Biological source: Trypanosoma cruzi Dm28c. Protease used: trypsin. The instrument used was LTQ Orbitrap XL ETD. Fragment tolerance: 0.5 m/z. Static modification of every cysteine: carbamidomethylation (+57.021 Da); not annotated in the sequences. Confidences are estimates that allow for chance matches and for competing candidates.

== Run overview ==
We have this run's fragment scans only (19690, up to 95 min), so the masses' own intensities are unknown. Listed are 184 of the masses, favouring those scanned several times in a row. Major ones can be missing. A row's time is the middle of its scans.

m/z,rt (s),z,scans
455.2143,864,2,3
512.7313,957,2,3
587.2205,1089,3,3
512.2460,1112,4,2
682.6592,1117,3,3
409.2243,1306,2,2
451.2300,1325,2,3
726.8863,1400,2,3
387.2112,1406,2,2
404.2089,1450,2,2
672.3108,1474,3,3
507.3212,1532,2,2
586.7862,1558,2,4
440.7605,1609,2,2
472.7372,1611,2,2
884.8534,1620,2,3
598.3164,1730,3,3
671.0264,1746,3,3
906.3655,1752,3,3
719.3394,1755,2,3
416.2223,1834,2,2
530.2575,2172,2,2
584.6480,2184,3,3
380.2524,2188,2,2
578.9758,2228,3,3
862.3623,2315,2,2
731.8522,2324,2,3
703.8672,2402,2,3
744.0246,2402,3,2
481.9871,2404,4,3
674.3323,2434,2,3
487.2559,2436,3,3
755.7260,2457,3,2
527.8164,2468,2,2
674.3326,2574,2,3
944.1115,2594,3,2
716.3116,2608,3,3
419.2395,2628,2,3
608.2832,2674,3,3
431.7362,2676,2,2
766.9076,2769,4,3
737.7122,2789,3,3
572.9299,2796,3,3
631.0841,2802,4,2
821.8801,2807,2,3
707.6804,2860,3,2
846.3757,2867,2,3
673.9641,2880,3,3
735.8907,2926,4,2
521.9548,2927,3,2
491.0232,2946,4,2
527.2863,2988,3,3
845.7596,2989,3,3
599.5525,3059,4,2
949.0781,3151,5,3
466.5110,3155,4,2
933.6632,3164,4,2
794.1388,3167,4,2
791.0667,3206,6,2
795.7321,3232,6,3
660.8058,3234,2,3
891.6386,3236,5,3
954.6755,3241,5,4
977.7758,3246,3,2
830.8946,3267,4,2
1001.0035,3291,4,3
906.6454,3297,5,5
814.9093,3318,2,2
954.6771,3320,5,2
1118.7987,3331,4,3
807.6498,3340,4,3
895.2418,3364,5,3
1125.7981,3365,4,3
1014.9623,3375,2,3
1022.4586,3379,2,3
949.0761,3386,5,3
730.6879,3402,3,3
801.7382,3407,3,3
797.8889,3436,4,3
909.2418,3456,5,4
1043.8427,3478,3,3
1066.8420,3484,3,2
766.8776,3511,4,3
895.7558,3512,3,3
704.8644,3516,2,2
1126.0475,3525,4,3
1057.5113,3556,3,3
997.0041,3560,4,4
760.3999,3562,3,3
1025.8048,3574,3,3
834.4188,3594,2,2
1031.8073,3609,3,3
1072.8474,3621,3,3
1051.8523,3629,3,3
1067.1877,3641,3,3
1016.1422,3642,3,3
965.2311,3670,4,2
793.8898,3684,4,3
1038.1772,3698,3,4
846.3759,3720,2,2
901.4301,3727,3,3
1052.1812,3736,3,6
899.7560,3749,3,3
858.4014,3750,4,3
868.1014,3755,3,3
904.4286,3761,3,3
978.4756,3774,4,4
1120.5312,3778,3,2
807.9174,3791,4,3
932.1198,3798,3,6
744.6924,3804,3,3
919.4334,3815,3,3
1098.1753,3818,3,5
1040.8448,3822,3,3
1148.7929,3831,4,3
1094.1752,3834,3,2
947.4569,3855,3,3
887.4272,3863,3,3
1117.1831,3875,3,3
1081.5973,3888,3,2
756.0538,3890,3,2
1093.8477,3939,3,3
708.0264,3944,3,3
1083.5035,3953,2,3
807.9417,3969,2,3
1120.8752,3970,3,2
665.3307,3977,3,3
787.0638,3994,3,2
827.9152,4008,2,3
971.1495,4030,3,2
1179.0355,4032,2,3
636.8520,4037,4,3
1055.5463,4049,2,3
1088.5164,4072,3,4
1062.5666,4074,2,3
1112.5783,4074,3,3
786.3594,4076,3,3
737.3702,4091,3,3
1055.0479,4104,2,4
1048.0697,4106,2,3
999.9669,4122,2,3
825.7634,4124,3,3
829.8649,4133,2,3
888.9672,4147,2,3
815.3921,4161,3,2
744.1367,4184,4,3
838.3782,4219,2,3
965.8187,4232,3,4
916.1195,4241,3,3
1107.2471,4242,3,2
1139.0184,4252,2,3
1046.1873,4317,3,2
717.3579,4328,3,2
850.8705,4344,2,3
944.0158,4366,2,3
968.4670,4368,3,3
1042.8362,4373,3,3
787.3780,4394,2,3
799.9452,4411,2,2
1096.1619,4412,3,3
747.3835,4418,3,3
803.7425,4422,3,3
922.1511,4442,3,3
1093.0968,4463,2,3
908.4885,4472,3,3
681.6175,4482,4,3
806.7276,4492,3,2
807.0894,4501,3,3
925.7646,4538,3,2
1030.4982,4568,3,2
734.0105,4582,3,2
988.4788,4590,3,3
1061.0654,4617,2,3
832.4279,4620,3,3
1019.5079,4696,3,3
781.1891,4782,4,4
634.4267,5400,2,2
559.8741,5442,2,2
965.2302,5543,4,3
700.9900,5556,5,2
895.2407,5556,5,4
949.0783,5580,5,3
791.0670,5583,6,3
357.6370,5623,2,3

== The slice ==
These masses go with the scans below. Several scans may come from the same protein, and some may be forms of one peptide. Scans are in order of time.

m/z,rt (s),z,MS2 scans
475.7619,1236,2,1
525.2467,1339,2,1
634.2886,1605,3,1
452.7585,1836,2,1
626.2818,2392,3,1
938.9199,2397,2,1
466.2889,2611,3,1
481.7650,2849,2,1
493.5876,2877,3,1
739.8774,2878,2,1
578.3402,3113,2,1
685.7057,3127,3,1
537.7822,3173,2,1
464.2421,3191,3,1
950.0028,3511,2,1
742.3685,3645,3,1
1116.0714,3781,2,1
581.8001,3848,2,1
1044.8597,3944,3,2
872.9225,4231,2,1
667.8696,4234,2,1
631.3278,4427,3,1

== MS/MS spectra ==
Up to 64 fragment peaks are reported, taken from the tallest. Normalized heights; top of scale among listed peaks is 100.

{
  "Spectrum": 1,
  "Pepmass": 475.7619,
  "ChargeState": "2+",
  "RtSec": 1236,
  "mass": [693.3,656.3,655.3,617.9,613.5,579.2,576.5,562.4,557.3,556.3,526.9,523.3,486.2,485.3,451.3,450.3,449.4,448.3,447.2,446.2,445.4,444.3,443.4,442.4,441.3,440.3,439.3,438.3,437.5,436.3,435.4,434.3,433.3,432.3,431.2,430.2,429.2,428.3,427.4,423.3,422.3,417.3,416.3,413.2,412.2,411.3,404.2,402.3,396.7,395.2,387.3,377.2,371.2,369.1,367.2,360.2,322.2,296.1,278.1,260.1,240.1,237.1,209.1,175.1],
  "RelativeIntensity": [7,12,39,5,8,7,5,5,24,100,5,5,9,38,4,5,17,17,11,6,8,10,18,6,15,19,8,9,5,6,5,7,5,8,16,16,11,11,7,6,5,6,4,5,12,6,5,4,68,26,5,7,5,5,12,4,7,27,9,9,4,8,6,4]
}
What it could be:
1. ASHVAGGPVR (confidence 99%)
Peaks accounted for: y1 175.1; b3-H2O 278.1; b3 296.1; a4 367.2; y3 371.2; b4-H2O 377.2; b4 395.2; y8++ 396.7; y4 428.3; a5 438.3; y9++ 440.3; b5-H2O 448.3; y5 485.3; y5 isotope 486.2; b6 523.3; y6 556.3; y6 isotope 557.3; y7 655.3; y7 isotope 656.3

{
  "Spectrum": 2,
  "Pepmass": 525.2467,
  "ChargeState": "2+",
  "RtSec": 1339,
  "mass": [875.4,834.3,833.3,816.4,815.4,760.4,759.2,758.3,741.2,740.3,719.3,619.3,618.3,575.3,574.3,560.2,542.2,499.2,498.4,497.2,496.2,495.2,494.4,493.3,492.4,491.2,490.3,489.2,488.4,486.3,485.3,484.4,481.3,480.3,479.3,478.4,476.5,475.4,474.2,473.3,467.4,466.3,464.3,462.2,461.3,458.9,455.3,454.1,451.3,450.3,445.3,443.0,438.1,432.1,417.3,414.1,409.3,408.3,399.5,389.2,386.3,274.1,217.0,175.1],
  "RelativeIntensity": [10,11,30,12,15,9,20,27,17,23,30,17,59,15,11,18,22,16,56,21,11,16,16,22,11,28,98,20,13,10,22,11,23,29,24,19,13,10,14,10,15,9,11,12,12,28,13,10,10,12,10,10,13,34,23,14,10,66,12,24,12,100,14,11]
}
What it could be:
1. DTNTQTDVR (confidence 99%)
Peaks accounted for: y1 175.1; b2 217.0; y2 274.1; y3 389.2; y7-H2O++ 408.3; b4-H2O 414.1; y7++ 417.3; b4 432.1; y4 490.3; y4 isotope 491.2; b5 560.2; y5 618.3; y5 isotope 619.3; y6 719.3; y7 833.3; y7 isotope 834.3; b8 875.4

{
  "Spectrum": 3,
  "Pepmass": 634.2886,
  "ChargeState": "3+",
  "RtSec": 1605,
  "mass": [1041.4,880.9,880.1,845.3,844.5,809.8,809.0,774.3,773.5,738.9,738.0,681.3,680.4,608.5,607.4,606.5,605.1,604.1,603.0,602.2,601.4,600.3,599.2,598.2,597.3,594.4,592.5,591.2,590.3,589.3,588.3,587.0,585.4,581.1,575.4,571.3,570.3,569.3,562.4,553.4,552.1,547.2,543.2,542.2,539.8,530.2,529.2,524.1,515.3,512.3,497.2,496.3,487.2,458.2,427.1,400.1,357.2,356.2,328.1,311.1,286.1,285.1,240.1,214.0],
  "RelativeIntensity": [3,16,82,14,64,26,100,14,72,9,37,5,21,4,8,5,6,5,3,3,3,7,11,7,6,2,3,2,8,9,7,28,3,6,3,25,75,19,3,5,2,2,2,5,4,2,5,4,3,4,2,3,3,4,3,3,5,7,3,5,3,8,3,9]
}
What it could be:
1. AAAAAADGAEEEDEAPREK (confidence 99%)
Peaks accounted for: b3 214.0; b4 285.1; b5 356.2; b10++ 400.1; b6 427.1; y4-NH3 512.3; b7 542.2; b13++ or y17+++ 587.0; b8 599.2; y10-H2O++ 607.4; y12++ 680.4; y13++ 738.0; y14++ 773.5; y15++ 809.0; y16++ or y7 844.5; y17++ 880.1

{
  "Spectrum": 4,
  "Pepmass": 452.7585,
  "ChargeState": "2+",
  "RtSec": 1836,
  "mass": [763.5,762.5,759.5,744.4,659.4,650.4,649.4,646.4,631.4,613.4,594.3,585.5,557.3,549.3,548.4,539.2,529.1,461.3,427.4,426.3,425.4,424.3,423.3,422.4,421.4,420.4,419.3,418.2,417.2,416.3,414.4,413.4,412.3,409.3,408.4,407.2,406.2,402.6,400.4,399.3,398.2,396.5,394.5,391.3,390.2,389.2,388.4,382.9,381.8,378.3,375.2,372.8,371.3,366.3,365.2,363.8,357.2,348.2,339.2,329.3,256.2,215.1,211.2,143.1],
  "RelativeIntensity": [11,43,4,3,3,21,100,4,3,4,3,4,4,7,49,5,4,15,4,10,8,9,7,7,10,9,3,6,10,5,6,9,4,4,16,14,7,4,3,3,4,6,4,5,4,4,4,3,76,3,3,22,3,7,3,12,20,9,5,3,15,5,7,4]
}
What it could be:
1. AAITSLNSK (confidence 99%)
Peaks accounted for: b2 143.1; b3 256.2; a4 329.3; b4-H2O 339.2; y3 348.2; b4 357.2; y7-H2O++ 372.8; y7++ 381.8; y8-H2O++ 408.4; a5 416.3; y8++ 417.2; b5-H2O 426.3; b5-H2O isotope 427.4; y4 461.3; y5 548.4; y5 isotope 549.3; b6 557.3; y6-H2O 631.4; y6 649.4; y6 isotope 650.4; y7-H2O 744.4; y7 762.5; y7 isotope 763.5

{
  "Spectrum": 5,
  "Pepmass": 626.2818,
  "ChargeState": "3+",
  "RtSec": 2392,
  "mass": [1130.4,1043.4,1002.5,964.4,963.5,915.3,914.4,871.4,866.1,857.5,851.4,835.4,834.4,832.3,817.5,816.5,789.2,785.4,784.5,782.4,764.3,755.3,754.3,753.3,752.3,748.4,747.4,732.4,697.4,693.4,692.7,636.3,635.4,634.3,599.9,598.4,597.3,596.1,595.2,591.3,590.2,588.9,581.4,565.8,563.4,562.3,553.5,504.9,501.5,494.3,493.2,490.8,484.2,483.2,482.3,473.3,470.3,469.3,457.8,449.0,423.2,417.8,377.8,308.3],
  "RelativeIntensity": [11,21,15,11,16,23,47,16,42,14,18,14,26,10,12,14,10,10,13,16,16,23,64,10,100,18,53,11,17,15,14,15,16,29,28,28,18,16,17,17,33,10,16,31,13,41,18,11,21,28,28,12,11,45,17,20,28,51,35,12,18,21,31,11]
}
What it could be:
1. GIHPTQISECFNDCAK (confidence 99%)
Peaks accounted for: y6++ 377.8; b8++ 417.8; y7++ 457.8; b9++ 482.3; y4 493.2; b10++ 562.3; y9++ 565.8; y5-NH3 590.2; y5-NH3 isotope 591.3; b6 634.3; b12++ 692.7; b7 747.4; b7 isotope 748.4; y6 754.3; y6 isotope 755.3; b8 834.4; b8 isotope 835.4; b15++ 866.1; y7 914.4; y7 isotope 915.3; b9 963.5; b9 isotope 964.4; y8 1043.4; y9 1130.4

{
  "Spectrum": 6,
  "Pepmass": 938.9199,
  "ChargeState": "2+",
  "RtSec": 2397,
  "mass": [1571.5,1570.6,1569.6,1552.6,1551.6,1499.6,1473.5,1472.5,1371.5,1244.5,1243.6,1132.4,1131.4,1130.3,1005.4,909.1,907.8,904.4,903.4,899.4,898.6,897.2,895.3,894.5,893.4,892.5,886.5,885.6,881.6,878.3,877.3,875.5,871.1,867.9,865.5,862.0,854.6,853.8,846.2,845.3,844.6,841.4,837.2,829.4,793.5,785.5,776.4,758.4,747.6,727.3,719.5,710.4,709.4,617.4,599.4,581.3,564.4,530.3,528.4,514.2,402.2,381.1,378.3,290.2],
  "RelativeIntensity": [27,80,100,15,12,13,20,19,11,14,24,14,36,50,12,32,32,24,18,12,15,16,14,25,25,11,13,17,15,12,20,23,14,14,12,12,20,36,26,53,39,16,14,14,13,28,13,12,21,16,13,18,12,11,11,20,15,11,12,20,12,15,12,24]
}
What it could be:
1. GIHPTQISECFNDCAK (confidence 99%)
Peaks accounted for: b3-H2O 290.2; y13++ 785.5; y14++ 853.8; y7-NH3 897.2; y9 1130.3; y9 isotope 1131.4; y10 1243.6; y10 isotope 1244.5; y11 1371.5; y12 1472.5; y12 isotope 1473.5; b13 1499.6; y13-H2O 1551.6; y13-NH3 1552.6; y13 1569.6; y13 isotope 1570.6

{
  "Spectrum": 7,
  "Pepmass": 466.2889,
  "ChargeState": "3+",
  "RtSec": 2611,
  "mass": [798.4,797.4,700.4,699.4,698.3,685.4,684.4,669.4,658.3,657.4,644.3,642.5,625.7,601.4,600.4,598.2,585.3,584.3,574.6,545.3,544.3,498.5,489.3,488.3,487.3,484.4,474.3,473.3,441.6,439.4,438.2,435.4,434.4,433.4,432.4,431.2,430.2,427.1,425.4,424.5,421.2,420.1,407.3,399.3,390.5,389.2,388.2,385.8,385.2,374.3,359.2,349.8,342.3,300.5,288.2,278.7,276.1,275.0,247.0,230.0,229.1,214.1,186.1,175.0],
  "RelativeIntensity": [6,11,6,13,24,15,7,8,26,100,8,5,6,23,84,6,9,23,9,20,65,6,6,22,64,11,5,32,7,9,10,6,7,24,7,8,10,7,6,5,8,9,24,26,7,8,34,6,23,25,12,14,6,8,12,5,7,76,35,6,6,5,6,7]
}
What it could be:
1. IKDAGVNVLLVQK (confidence 99%)
Peaks accounted for: y2 275.0; b7++ 349.8; y3 374.3; b8++ 399.3; y7++ 407.3; y4 487.3; y4 isotope 488.3; b6 584.3; b6 isotope 585.3; y5 600.4; y5 isotope 601.4; y12++ 642.5; b7 698.3; b8 797.4; b8 isotope 798.4

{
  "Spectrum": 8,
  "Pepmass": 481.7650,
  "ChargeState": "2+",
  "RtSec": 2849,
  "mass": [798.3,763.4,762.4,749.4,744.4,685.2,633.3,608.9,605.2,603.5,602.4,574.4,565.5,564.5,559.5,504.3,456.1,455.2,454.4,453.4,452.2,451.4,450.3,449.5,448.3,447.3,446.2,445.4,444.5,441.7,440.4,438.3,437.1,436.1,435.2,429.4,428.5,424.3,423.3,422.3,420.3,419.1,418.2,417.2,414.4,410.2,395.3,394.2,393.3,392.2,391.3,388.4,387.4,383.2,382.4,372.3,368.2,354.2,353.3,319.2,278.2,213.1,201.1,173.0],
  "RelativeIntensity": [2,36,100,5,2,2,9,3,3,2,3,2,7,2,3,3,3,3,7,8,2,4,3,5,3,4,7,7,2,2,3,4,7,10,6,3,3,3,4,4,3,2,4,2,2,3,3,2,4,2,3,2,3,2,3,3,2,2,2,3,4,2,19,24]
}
What it could be:
1. TVEELLMK (confidence 95%)
Peaks accounted for: a2 173.0; b2 201.1; y2 278.2; y3 391.3; y4 504.3; y5 633.3; y6-H2O 744.4; y6 762.4; y6 isotope 763.4; b7-H2O 798.3

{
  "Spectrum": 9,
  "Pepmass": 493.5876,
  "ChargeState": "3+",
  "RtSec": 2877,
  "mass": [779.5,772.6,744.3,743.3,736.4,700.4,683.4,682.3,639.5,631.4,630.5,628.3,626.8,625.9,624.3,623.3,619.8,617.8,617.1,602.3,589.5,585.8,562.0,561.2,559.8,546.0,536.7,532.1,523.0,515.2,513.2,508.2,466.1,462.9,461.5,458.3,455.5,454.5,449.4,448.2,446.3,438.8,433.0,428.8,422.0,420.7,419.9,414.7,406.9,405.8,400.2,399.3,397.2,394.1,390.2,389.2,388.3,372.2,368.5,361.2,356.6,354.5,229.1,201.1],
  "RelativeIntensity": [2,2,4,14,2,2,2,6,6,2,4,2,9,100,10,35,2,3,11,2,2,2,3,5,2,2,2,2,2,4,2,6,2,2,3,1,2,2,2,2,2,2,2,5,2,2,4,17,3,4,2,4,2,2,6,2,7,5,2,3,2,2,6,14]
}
What it could be:
1. DIERNDIDFITK (confidence 99%)
Peaks accounted for: a2 201.1; b2 229.1; y3 361.2; b6++ 372.2; b7++ 428.8; y4 508.2; y10-H2O++ 617.1; y5 623.3; y5 isotope 624.3; y10++ 625.9; y11++ 682.3; y6 736.4; b6 743.3; b6 isotope 744.3

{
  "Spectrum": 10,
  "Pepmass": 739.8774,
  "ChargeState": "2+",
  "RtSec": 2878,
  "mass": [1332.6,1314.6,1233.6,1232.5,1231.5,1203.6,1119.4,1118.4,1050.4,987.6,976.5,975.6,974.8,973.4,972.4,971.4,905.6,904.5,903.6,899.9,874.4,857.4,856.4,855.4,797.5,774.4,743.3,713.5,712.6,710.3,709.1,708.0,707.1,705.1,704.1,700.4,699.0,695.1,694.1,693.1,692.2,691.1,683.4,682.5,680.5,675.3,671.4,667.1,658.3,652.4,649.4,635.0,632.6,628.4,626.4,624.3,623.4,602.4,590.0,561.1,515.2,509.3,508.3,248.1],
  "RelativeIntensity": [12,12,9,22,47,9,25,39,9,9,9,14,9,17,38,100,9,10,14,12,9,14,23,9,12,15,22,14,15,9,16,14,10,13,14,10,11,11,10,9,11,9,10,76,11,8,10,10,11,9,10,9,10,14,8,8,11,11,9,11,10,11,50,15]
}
Same neutral mass as scan 9, in a different charge state and at about the same time. Shared peaks include that scan's b6, y4, y5 and y11++.
What it could be:
1. DIERNDIDFITK (confidence 99%)
Peaks accounted for: y2 248.1; y4 508.3; y4 isotope 509.3; y5 623.4; b5 628.4; y11++ 682.5; b6 743.3; b7 856.4; b7 isotope 857.4; b8 971.4; b8 isotope 972.4; b9 1118.4; b9 isotope 1119.4; b10 1231.5; b10 isotope 1232.5; b11-H2O 1314.6; b11 1332.6

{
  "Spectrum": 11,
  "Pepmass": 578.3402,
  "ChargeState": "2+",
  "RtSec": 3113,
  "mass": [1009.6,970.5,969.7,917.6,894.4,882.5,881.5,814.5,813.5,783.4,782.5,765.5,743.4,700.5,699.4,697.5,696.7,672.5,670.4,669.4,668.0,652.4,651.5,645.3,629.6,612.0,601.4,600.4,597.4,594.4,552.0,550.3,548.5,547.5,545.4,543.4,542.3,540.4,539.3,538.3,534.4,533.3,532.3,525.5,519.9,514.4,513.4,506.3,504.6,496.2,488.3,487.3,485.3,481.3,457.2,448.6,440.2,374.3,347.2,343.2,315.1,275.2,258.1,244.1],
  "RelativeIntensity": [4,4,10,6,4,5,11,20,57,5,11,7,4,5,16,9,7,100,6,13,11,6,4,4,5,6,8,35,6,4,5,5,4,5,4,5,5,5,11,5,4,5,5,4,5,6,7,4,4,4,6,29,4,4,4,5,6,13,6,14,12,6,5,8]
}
Relative to scan 7, this peptide measures about 241.18 Da lighter. Shared peaks include scan 7's y2, y3, y4 and y5. Shifted by that mass: that scan's b6 to 343.2 (b4 here), b7 to 457.2 (b5 here).
What it could be:
1. DAGVNVLLVQK (confidence 99%)
Peaks accounted for: b3 244.1; y2-NH3 258.1; y2 275.2; a4 315.1; b4 343.2; y3 374.3; b5-NH3 440.2; b5 457.2; y9++ 485.3; y4 487.3; y4 isotope 488.3; b6-H2O 538.3; b6-NH3 539.3; b6-NH3 isotope 540.4; y5 600.4; y5 isotope 601.4; b7-NH3 652.4; b7 669.4; b7 isotope 670.4; y6 699.4; y6 isotope 700.5; b8 782.5; b8 isotope 783.4; y7 813.5; y7 isotope 814.5; b9 881.5; b9 isotope 882.5; y9 969.7; y9 isotope 970.5; b10 1009.6

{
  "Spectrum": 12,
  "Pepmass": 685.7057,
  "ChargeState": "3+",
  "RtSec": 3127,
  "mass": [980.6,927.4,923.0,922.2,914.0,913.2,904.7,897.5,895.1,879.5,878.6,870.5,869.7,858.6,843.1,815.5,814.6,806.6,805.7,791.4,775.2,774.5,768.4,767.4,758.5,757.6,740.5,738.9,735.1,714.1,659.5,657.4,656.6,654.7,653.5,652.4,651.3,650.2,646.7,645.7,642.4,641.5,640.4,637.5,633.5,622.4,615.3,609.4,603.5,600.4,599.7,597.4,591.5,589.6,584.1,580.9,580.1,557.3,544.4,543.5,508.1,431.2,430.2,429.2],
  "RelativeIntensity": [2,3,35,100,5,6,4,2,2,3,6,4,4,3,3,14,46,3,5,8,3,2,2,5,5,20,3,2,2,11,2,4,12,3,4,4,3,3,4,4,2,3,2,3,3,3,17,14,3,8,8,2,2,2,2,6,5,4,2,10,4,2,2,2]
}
What it could be:
1. VISQNSDLLAPMAVDAVRR (confidence 99%)
Peaks accounted for: y10++ or y15+++ 543.5; y17+++ 615.3; y12++ 656.6; y13++ 714.1; y14++ 757.6; y15++ 814.6; y17++ 922.2

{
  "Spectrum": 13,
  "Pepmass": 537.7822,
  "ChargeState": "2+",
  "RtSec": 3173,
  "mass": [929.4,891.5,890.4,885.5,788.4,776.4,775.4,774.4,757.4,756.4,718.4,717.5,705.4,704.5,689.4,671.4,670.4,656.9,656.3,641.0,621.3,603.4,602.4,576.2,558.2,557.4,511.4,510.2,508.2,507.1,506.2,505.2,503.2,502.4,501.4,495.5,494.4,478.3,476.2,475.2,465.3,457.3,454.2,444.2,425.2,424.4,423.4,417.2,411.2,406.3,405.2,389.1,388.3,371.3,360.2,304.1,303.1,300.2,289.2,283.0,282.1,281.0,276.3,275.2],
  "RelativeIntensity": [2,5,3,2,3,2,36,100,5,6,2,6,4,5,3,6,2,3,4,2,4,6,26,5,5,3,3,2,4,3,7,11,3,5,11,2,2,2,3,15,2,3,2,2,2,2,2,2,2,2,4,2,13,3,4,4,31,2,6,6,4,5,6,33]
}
What it could be:
1. ALDAWLETR (confidence 99%)
Peaks accounted for: b3 300.2; b4 371.3; y3-NH3 or y6++ 388.3; y3 405.2; y4-NH3 501.4; b5 557.4; b6 670.4; y5 704.5; y7 890.4

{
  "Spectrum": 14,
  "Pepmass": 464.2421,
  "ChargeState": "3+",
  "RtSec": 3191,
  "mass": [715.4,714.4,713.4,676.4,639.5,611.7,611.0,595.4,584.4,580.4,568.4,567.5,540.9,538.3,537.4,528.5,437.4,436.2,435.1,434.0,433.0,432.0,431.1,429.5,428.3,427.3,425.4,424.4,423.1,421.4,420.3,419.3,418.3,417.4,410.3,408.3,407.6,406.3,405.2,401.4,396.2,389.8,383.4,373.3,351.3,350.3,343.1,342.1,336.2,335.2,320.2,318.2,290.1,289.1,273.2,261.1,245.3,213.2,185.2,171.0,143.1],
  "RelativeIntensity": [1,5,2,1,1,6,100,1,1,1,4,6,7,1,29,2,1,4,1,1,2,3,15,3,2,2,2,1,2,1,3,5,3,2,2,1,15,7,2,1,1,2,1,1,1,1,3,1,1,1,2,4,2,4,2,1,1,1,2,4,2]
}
What it could be:
1. GLFYVGDVDLHR (confidence 75%)
Peaks accounted for: b2 171.0; b3 318.2; y7++ 406.3; y10+++ 407.6; y3 425.4; y9++ 537.4; y10++ 611.0

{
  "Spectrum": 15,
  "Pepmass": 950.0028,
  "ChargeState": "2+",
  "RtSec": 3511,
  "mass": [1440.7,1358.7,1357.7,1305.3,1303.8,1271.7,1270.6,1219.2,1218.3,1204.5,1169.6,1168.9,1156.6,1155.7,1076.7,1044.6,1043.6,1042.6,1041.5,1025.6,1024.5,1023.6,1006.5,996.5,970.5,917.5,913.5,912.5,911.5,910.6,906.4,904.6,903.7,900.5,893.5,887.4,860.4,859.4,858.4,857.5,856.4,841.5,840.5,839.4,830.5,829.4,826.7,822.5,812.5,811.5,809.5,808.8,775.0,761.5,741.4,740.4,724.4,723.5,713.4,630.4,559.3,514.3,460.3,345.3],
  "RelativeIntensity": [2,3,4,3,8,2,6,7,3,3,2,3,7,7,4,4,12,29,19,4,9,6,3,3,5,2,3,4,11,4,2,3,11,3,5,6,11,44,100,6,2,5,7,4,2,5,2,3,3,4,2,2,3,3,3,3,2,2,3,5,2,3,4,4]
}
What it could be:
1. VISQNSDLLAPMAVDAVR (confidence 99%)
Peaks accounted for: y3 345.3; y4 460.3; a5 514.3; y5 559.3; y6 630.4; y7 761.5; a8 829.4; b8-H2O 839.4; b8 857.5; y8 858.4; y8 isotope 859.4; y17++ 900.5; y9-H2O 911.5; b9 970.5; b10-H2O 1023.6; b10-NH3 or y10-H2O 1024.5; b10 1041.5; y10 1042.6; y10 isotope 1043.6; y11 1155.7; y12 1270.6; y12 isotope 1271.7; y13 1357.7; y13 isotope 1358.7

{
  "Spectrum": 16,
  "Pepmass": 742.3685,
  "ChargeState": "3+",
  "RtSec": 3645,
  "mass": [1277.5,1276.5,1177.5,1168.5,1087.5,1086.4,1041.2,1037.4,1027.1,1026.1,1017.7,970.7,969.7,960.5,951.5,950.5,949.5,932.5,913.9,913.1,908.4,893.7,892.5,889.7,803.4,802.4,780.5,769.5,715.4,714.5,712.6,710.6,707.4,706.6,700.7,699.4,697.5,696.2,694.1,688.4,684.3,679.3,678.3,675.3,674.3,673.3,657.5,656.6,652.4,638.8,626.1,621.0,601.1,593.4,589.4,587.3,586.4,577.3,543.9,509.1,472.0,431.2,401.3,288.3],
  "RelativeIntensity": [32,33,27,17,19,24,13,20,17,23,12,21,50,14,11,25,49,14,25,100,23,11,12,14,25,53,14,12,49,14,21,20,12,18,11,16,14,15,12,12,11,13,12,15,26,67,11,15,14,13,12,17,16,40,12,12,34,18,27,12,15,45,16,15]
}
What it could be:
1. YPVLQTEEGCVFESNAILR (confidence 99%)
Peaks accounted for: y3 401.3; y5 586.4; y5 isotope 587.3; b10++ 589.4; b11++ 638.8; y6 673.3; y6 isotope 674.3; b6-H2O 684.3; b12++ 712.6; y7 802.4; y7 isotope 803.4; b16++ 913.1; y8-NH3 or a8 932.5; y8 949.5; y8 isotope 950.5; b8 or b17-H2O++ 960.5; b17++ 969.7; b18++ 1026.1; b10 1177.5; b11 1276.5; b11 isotope 1277.5

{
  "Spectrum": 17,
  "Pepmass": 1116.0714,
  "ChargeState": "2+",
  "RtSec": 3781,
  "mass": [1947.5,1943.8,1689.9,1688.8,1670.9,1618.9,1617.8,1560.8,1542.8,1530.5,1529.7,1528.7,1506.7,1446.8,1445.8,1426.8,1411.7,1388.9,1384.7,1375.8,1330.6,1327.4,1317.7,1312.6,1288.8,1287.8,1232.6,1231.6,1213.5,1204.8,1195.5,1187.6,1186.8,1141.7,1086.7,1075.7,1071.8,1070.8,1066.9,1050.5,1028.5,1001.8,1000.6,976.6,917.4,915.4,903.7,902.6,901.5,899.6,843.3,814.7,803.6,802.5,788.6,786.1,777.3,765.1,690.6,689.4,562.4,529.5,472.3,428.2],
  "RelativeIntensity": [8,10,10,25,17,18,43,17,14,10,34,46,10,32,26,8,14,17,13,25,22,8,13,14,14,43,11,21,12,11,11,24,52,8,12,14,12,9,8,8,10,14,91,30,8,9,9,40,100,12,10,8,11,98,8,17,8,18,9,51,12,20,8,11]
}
What it could be:
1. AQDVEAGDGTTSVVVLCGALLR (confidence 99%)
Peaks accounted for: y4 472.3; y5 529.5; y6 689.4; y6 isotope 690.6; y7 802.5; y7 isotope 803.6; b9 843.3; y8 901.5; y8 isotope 902.6; y9 1000.6; y9 isotope 1001.8; b11-NH3 1028.5; y11 1186.8; y11 isotope 1187.6; b13-H2O 1213.5; b13 1231.6; b13 isotope 1232.6; y12 1287.8; y12 isotope 1288.8; b14-H2O 1312.6; b14 1330.6; y13 1388.9; b15-H2O 1411.7; y14 1445.8; b16 1542.8; y15 1560.8; y16 1617.8; y16 isotope 1618.9; y17-H2O 1670.9; y17 1688.8; y17 isotope 1689.9; b20 1943.8

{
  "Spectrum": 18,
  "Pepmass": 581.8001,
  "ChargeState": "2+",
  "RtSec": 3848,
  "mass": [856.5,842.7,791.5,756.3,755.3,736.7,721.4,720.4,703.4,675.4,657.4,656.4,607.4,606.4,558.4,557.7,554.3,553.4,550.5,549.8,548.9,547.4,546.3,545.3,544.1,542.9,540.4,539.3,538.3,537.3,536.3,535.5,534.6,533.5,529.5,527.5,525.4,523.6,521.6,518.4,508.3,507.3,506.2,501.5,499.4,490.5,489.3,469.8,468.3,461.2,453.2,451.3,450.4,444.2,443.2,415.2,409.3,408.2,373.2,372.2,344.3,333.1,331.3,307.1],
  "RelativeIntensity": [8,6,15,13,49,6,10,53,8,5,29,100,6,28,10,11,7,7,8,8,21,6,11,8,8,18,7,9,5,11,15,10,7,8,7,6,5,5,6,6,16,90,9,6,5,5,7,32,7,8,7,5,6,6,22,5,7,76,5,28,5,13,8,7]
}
What it could be:
1. (-17.03)-QLFANVVTCK (confidence 99%)
Peaks accounted for: y2 307.1; b3 372.2; b3 isotope 373.2; y3 408.2; y3 isotope 409.3; a4 415.2; b4 443.2; b4 isotope 444.2; y8++ 469.8; y4-H2O 489.3; y4 507.3; y4 isotope 508.3; b5-H2O 539.3; y5 606.4; y5 isotope 607.4; b6 656.4; b6 isotope 657.4; y6 720.4; y6 isotope 721.4; b7 755.3; b7 isotope 756.3; y7 791.5; b8 856.5

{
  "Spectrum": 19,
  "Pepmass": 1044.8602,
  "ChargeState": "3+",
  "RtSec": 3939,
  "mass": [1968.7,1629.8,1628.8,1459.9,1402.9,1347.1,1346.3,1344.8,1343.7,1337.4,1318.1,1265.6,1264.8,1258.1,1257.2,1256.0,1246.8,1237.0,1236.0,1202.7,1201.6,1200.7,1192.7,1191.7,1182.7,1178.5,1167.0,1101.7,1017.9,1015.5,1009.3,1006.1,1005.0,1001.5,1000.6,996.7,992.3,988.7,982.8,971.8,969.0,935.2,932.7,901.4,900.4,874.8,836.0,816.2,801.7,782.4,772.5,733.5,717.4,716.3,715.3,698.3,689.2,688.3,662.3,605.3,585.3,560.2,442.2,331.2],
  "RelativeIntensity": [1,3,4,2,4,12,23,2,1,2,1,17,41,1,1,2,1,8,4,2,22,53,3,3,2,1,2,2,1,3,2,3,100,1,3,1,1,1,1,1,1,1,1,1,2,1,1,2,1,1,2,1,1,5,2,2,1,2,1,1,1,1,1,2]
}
What it could be:
1. LTNLYGAPTGDTYHPSTPFANLIEIDGVR (confidence 99%)
Peaks accounted for: b7-NH3 716.3; b7-NH3 isotope 717.4; y18++ 1015.5; y22-H2O++ 1191.7; y22++ 1200.7; y23++ 1236.0; y24++ 1264.8; y25-H2O++ 1337.4; y25++ 1346.3; y26++ 1402.9; y15 1628.8; y15 isotope 1629.8

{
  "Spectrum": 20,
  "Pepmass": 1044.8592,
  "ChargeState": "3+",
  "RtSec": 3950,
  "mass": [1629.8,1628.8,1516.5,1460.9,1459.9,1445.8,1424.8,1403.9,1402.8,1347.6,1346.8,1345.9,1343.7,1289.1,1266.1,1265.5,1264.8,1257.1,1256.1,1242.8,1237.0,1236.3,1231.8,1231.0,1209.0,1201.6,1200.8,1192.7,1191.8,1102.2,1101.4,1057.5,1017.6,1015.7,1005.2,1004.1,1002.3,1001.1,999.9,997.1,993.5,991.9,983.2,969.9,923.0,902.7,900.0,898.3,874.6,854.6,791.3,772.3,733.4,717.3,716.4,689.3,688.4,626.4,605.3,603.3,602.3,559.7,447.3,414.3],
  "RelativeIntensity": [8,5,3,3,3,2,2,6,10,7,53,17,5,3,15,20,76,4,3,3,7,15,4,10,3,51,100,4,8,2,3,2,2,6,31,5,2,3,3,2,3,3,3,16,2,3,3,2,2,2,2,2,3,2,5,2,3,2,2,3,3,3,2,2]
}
Same precursor as scan 19 and at about the same time. The peaks in common include scan 19's y15, y18++, y22++, y23++, y24++, y25++ and y26++.
What it could be:
1. LTNLYGAPTGDTYHPSTPFANLIEIDGVR (confidence 90%)
Peaks accounted for: b5 605.3; y6 688.4; b7-NH3 716.4; b7-NH3 isotope 717.3; b7 733.4; y18++ 1015.7; b19++ 1017.6; y22++ 1200.8; y23++ 1236.3; y24++ 1264.8; y12 1343.7; y25++ 1345.9; y26++ 1402.8; y27++ 1459.9; y15 1628.8

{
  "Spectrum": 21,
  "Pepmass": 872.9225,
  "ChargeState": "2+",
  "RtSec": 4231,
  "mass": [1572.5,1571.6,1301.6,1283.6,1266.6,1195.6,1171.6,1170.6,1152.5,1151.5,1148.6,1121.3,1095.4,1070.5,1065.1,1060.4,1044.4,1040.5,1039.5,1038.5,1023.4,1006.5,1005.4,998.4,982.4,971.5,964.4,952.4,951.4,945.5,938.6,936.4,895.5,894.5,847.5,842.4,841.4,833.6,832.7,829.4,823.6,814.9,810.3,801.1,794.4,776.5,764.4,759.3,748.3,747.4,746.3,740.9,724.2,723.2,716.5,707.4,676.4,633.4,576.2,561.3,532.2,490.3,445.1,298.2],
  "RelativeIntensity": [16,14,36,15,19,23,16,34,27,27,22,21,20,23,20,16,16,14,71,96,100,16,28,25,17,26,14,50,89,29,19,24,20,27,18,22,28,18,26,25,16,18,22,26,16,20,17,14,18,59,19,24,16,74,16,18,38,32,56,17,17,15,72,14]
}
What it could be:
1. VFMTDLSGFADAAIMR (confidence 99%)
Peaks accounted for: y4 490.3; y5 561.3; b5-H2O or y11++ 576.2; y6 676.4; b6 707.4; y7 747.4; y7 isotope 748.3; b7-H2O 776.5; b7 794.4; y15++ 823.6; y8 894.5; y9 951.4; y9 isotope 952.4; b9 998.4; y10 1038.5; y10 isotope 1039.5; y11 1151.5; y12 1266.6

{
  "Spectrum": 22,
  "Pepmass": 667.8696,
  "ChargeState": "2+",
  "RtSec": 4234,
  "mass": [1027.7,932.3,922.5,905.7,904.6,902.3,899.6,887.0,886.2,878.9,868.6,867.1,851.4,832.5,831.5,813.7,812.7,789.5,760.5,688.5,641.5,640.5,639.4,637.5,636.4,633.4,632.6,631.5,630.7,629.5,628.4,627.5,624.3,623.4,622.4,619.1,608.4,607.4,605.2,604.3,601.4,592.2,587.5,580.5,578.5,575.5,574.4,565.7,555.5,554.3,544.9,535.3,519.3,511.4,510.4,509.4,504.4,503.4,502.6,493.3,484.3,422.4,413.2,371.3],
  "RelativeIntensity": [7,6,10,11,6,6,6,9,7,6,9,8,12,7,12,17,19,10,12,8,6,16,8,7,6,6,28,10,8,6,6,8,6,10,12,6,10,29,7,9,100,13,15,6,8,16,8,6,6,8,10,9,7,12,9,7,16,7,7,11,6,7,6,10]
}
What it could be:
1. ADLIAYLATLRD (confidence 99%)
Peaks accounted for: b4 413.2; b5 484.3; y4 504.4; y5 575.5; b11++ 601.4; y11++ 632.6; y6 688.5; b7 760.5; b8 831.5; b8 isotope 832.5; y7 851.4; y8 922.5; b10-H2O 1027.7

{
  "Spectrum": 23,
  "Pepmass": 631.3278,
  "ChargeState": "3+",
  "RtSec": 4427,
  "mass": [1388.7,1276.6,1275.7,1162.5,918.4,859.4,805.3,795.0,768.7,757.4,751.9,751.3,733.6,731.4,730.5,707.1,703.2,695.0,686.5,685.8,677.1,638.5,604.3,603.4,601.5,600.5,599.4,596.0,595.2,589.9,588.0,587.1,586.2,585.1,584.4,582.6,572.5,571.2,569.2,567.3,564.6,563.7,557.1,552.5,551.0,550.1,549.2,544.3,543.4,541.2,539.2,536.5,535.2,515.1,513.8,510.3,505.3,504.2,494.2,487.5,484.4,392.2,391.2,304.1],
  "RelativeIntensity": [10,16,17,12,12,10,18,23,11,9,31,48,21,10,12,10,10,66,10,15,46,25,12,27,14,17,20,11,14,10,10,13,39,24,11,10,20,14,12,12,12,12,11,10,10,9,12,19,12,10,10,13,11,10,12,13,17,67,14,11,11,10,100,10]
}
What it could be:
1. ASTMTEALLDEIILSER (confidence 99%)
Peaks accounted for: y2 304.1; y3 or b4 391.2; y4 504.2; y4 isotope 505.3; y9++ 544.3; b12++ 638.5; b13++ 695.0; y6 730.5; y13++ or b14++ 751.3; b15++ 795.0; b8 805.3; y7 or b16++ 859.4; b9 918.4; b11 1162.5; b12 1275.7; b12 isotope 1276.6; b13 1388.7

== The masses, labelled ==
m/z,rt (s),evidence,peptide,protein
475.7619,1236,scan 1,ASHVAGGPVR,T-complex protein 1 subunit delta (V5AR01)
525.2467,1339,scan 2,DTNTQTDVR,T-complex protein 1 subunit delta (V5AR01)
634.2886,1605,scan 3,AAAAAADGAEEEDEAPREK,Putative elongation factor 1-gamma (EF-1-gamma) (A0A2V2UY31)
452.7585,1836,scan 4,AAITSLNSK,T-complex protein 1 subunit delta (V5AR01)
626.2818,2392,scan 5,GIHPTQISECFNDCAK,T-complex protein 1 subunit delta (V5AR01)
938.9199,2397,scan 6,GIHPTQISECFNDCAK,T-complex protein 1 subunit delta (V5AR01)
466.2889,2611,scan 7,IKDAGVNVLLVQK,T-complex protein 1 subunit delta (V5AR01)
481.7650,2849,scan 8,TVEELLMK,T-complex protein 1 subunit delta (V5AR01)
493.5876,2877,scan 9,DIERNDIDFITK,T-complex protein 1 subunit delta (V5AR01)
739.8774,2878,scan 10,DIERNDIDFITK,T-complex protein 1 subunit delta (V5AR01)
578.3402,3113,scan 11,DAGVNVLLVQK,T-complex protein 1 subunit delta (V5AR01)
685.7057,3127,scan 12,VISQNSDLLAPMAVDAVRR,T-complex protein 1 subunit delta (V5AR01)
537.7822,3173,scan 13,ALDAWLETR,a variant or close relative of Putative elongation factor 1-gamma (EF-1-gamma) (A0A2V2UY31)
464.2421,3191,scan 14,GLFYVGDVDLHR (uncertain),"Cleavage and polyadenylation specificity factor subunit 2 (A0A7J6Y9F2), if the peptide is right"
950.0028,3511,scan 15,VISQNSDLLAPMAVDAVR,T-complex protein 1 subunit delta (V5AR01)
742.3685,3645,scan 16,YPVLQTEEGCVFESNAILR,Putative elongation factor 1-gamma (EF-1-gamma) (A0A2V2UY31)
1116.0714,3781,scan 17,AQDVEAGDGTTSVVVLCGALLR,T-complex protein 1 subunit delta (V5AR01)
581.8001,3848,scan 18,(-17.03)-QLFANVVTCK,Cleavage and polyadenylation specificity factor subunit 2 (A0A7J6Y9F2)
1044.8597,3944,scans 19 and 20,LTNLYGAPTGDTYHPSTPFANLIEIDGVR,Cleavage and polyadenylation specificity factor subunit 2 (A0A7J6Y9F2)
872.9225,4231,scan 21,VFMTDLSGFADAAIMR,Cleavage and polyadenylation specificity factor subunit 2 (A0A7J6Y9F2)
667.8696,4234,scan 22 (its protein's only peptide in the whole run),ADLIAYLATLRD,Putative cytochrome c (A0A2V2XJ72) (rests on one peptide)
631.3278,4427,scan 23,ASTMTEALLDEIILSER,Cleavage and polyadenylation specificity factor subunit 2 (A0A7J6Y9F2)

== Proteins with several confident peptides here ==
- Scans 1, 2, 4, 5, 6, 7, 8, 9, 10, 11, 12, 15 and 17: 11 peptides of T-complex protein 1 subunit delta (TCDM_09015, V5AR01). These scans cover residues 13-21, 84-129, 153-180, 219-228, 278-290 and 315-326 of its 537 residues.
- Scans 3, 13 and 16: 3 peptides of Putative elongation factor 1-gamma (EF-1-gamma) (C3747_496g8, A0A2V2UY31) or of its close relatives.
- Scans 18, 19, 20, 21 and 23: 4 peptides of Cleavage and polyadenylation specificity factor subunit 2 (ECC02_003585, A0A7J6Y9F2). These scans cover residues 90-118, 374-400 and 635-650 of its 881 residues. Scan 14 may belong here too.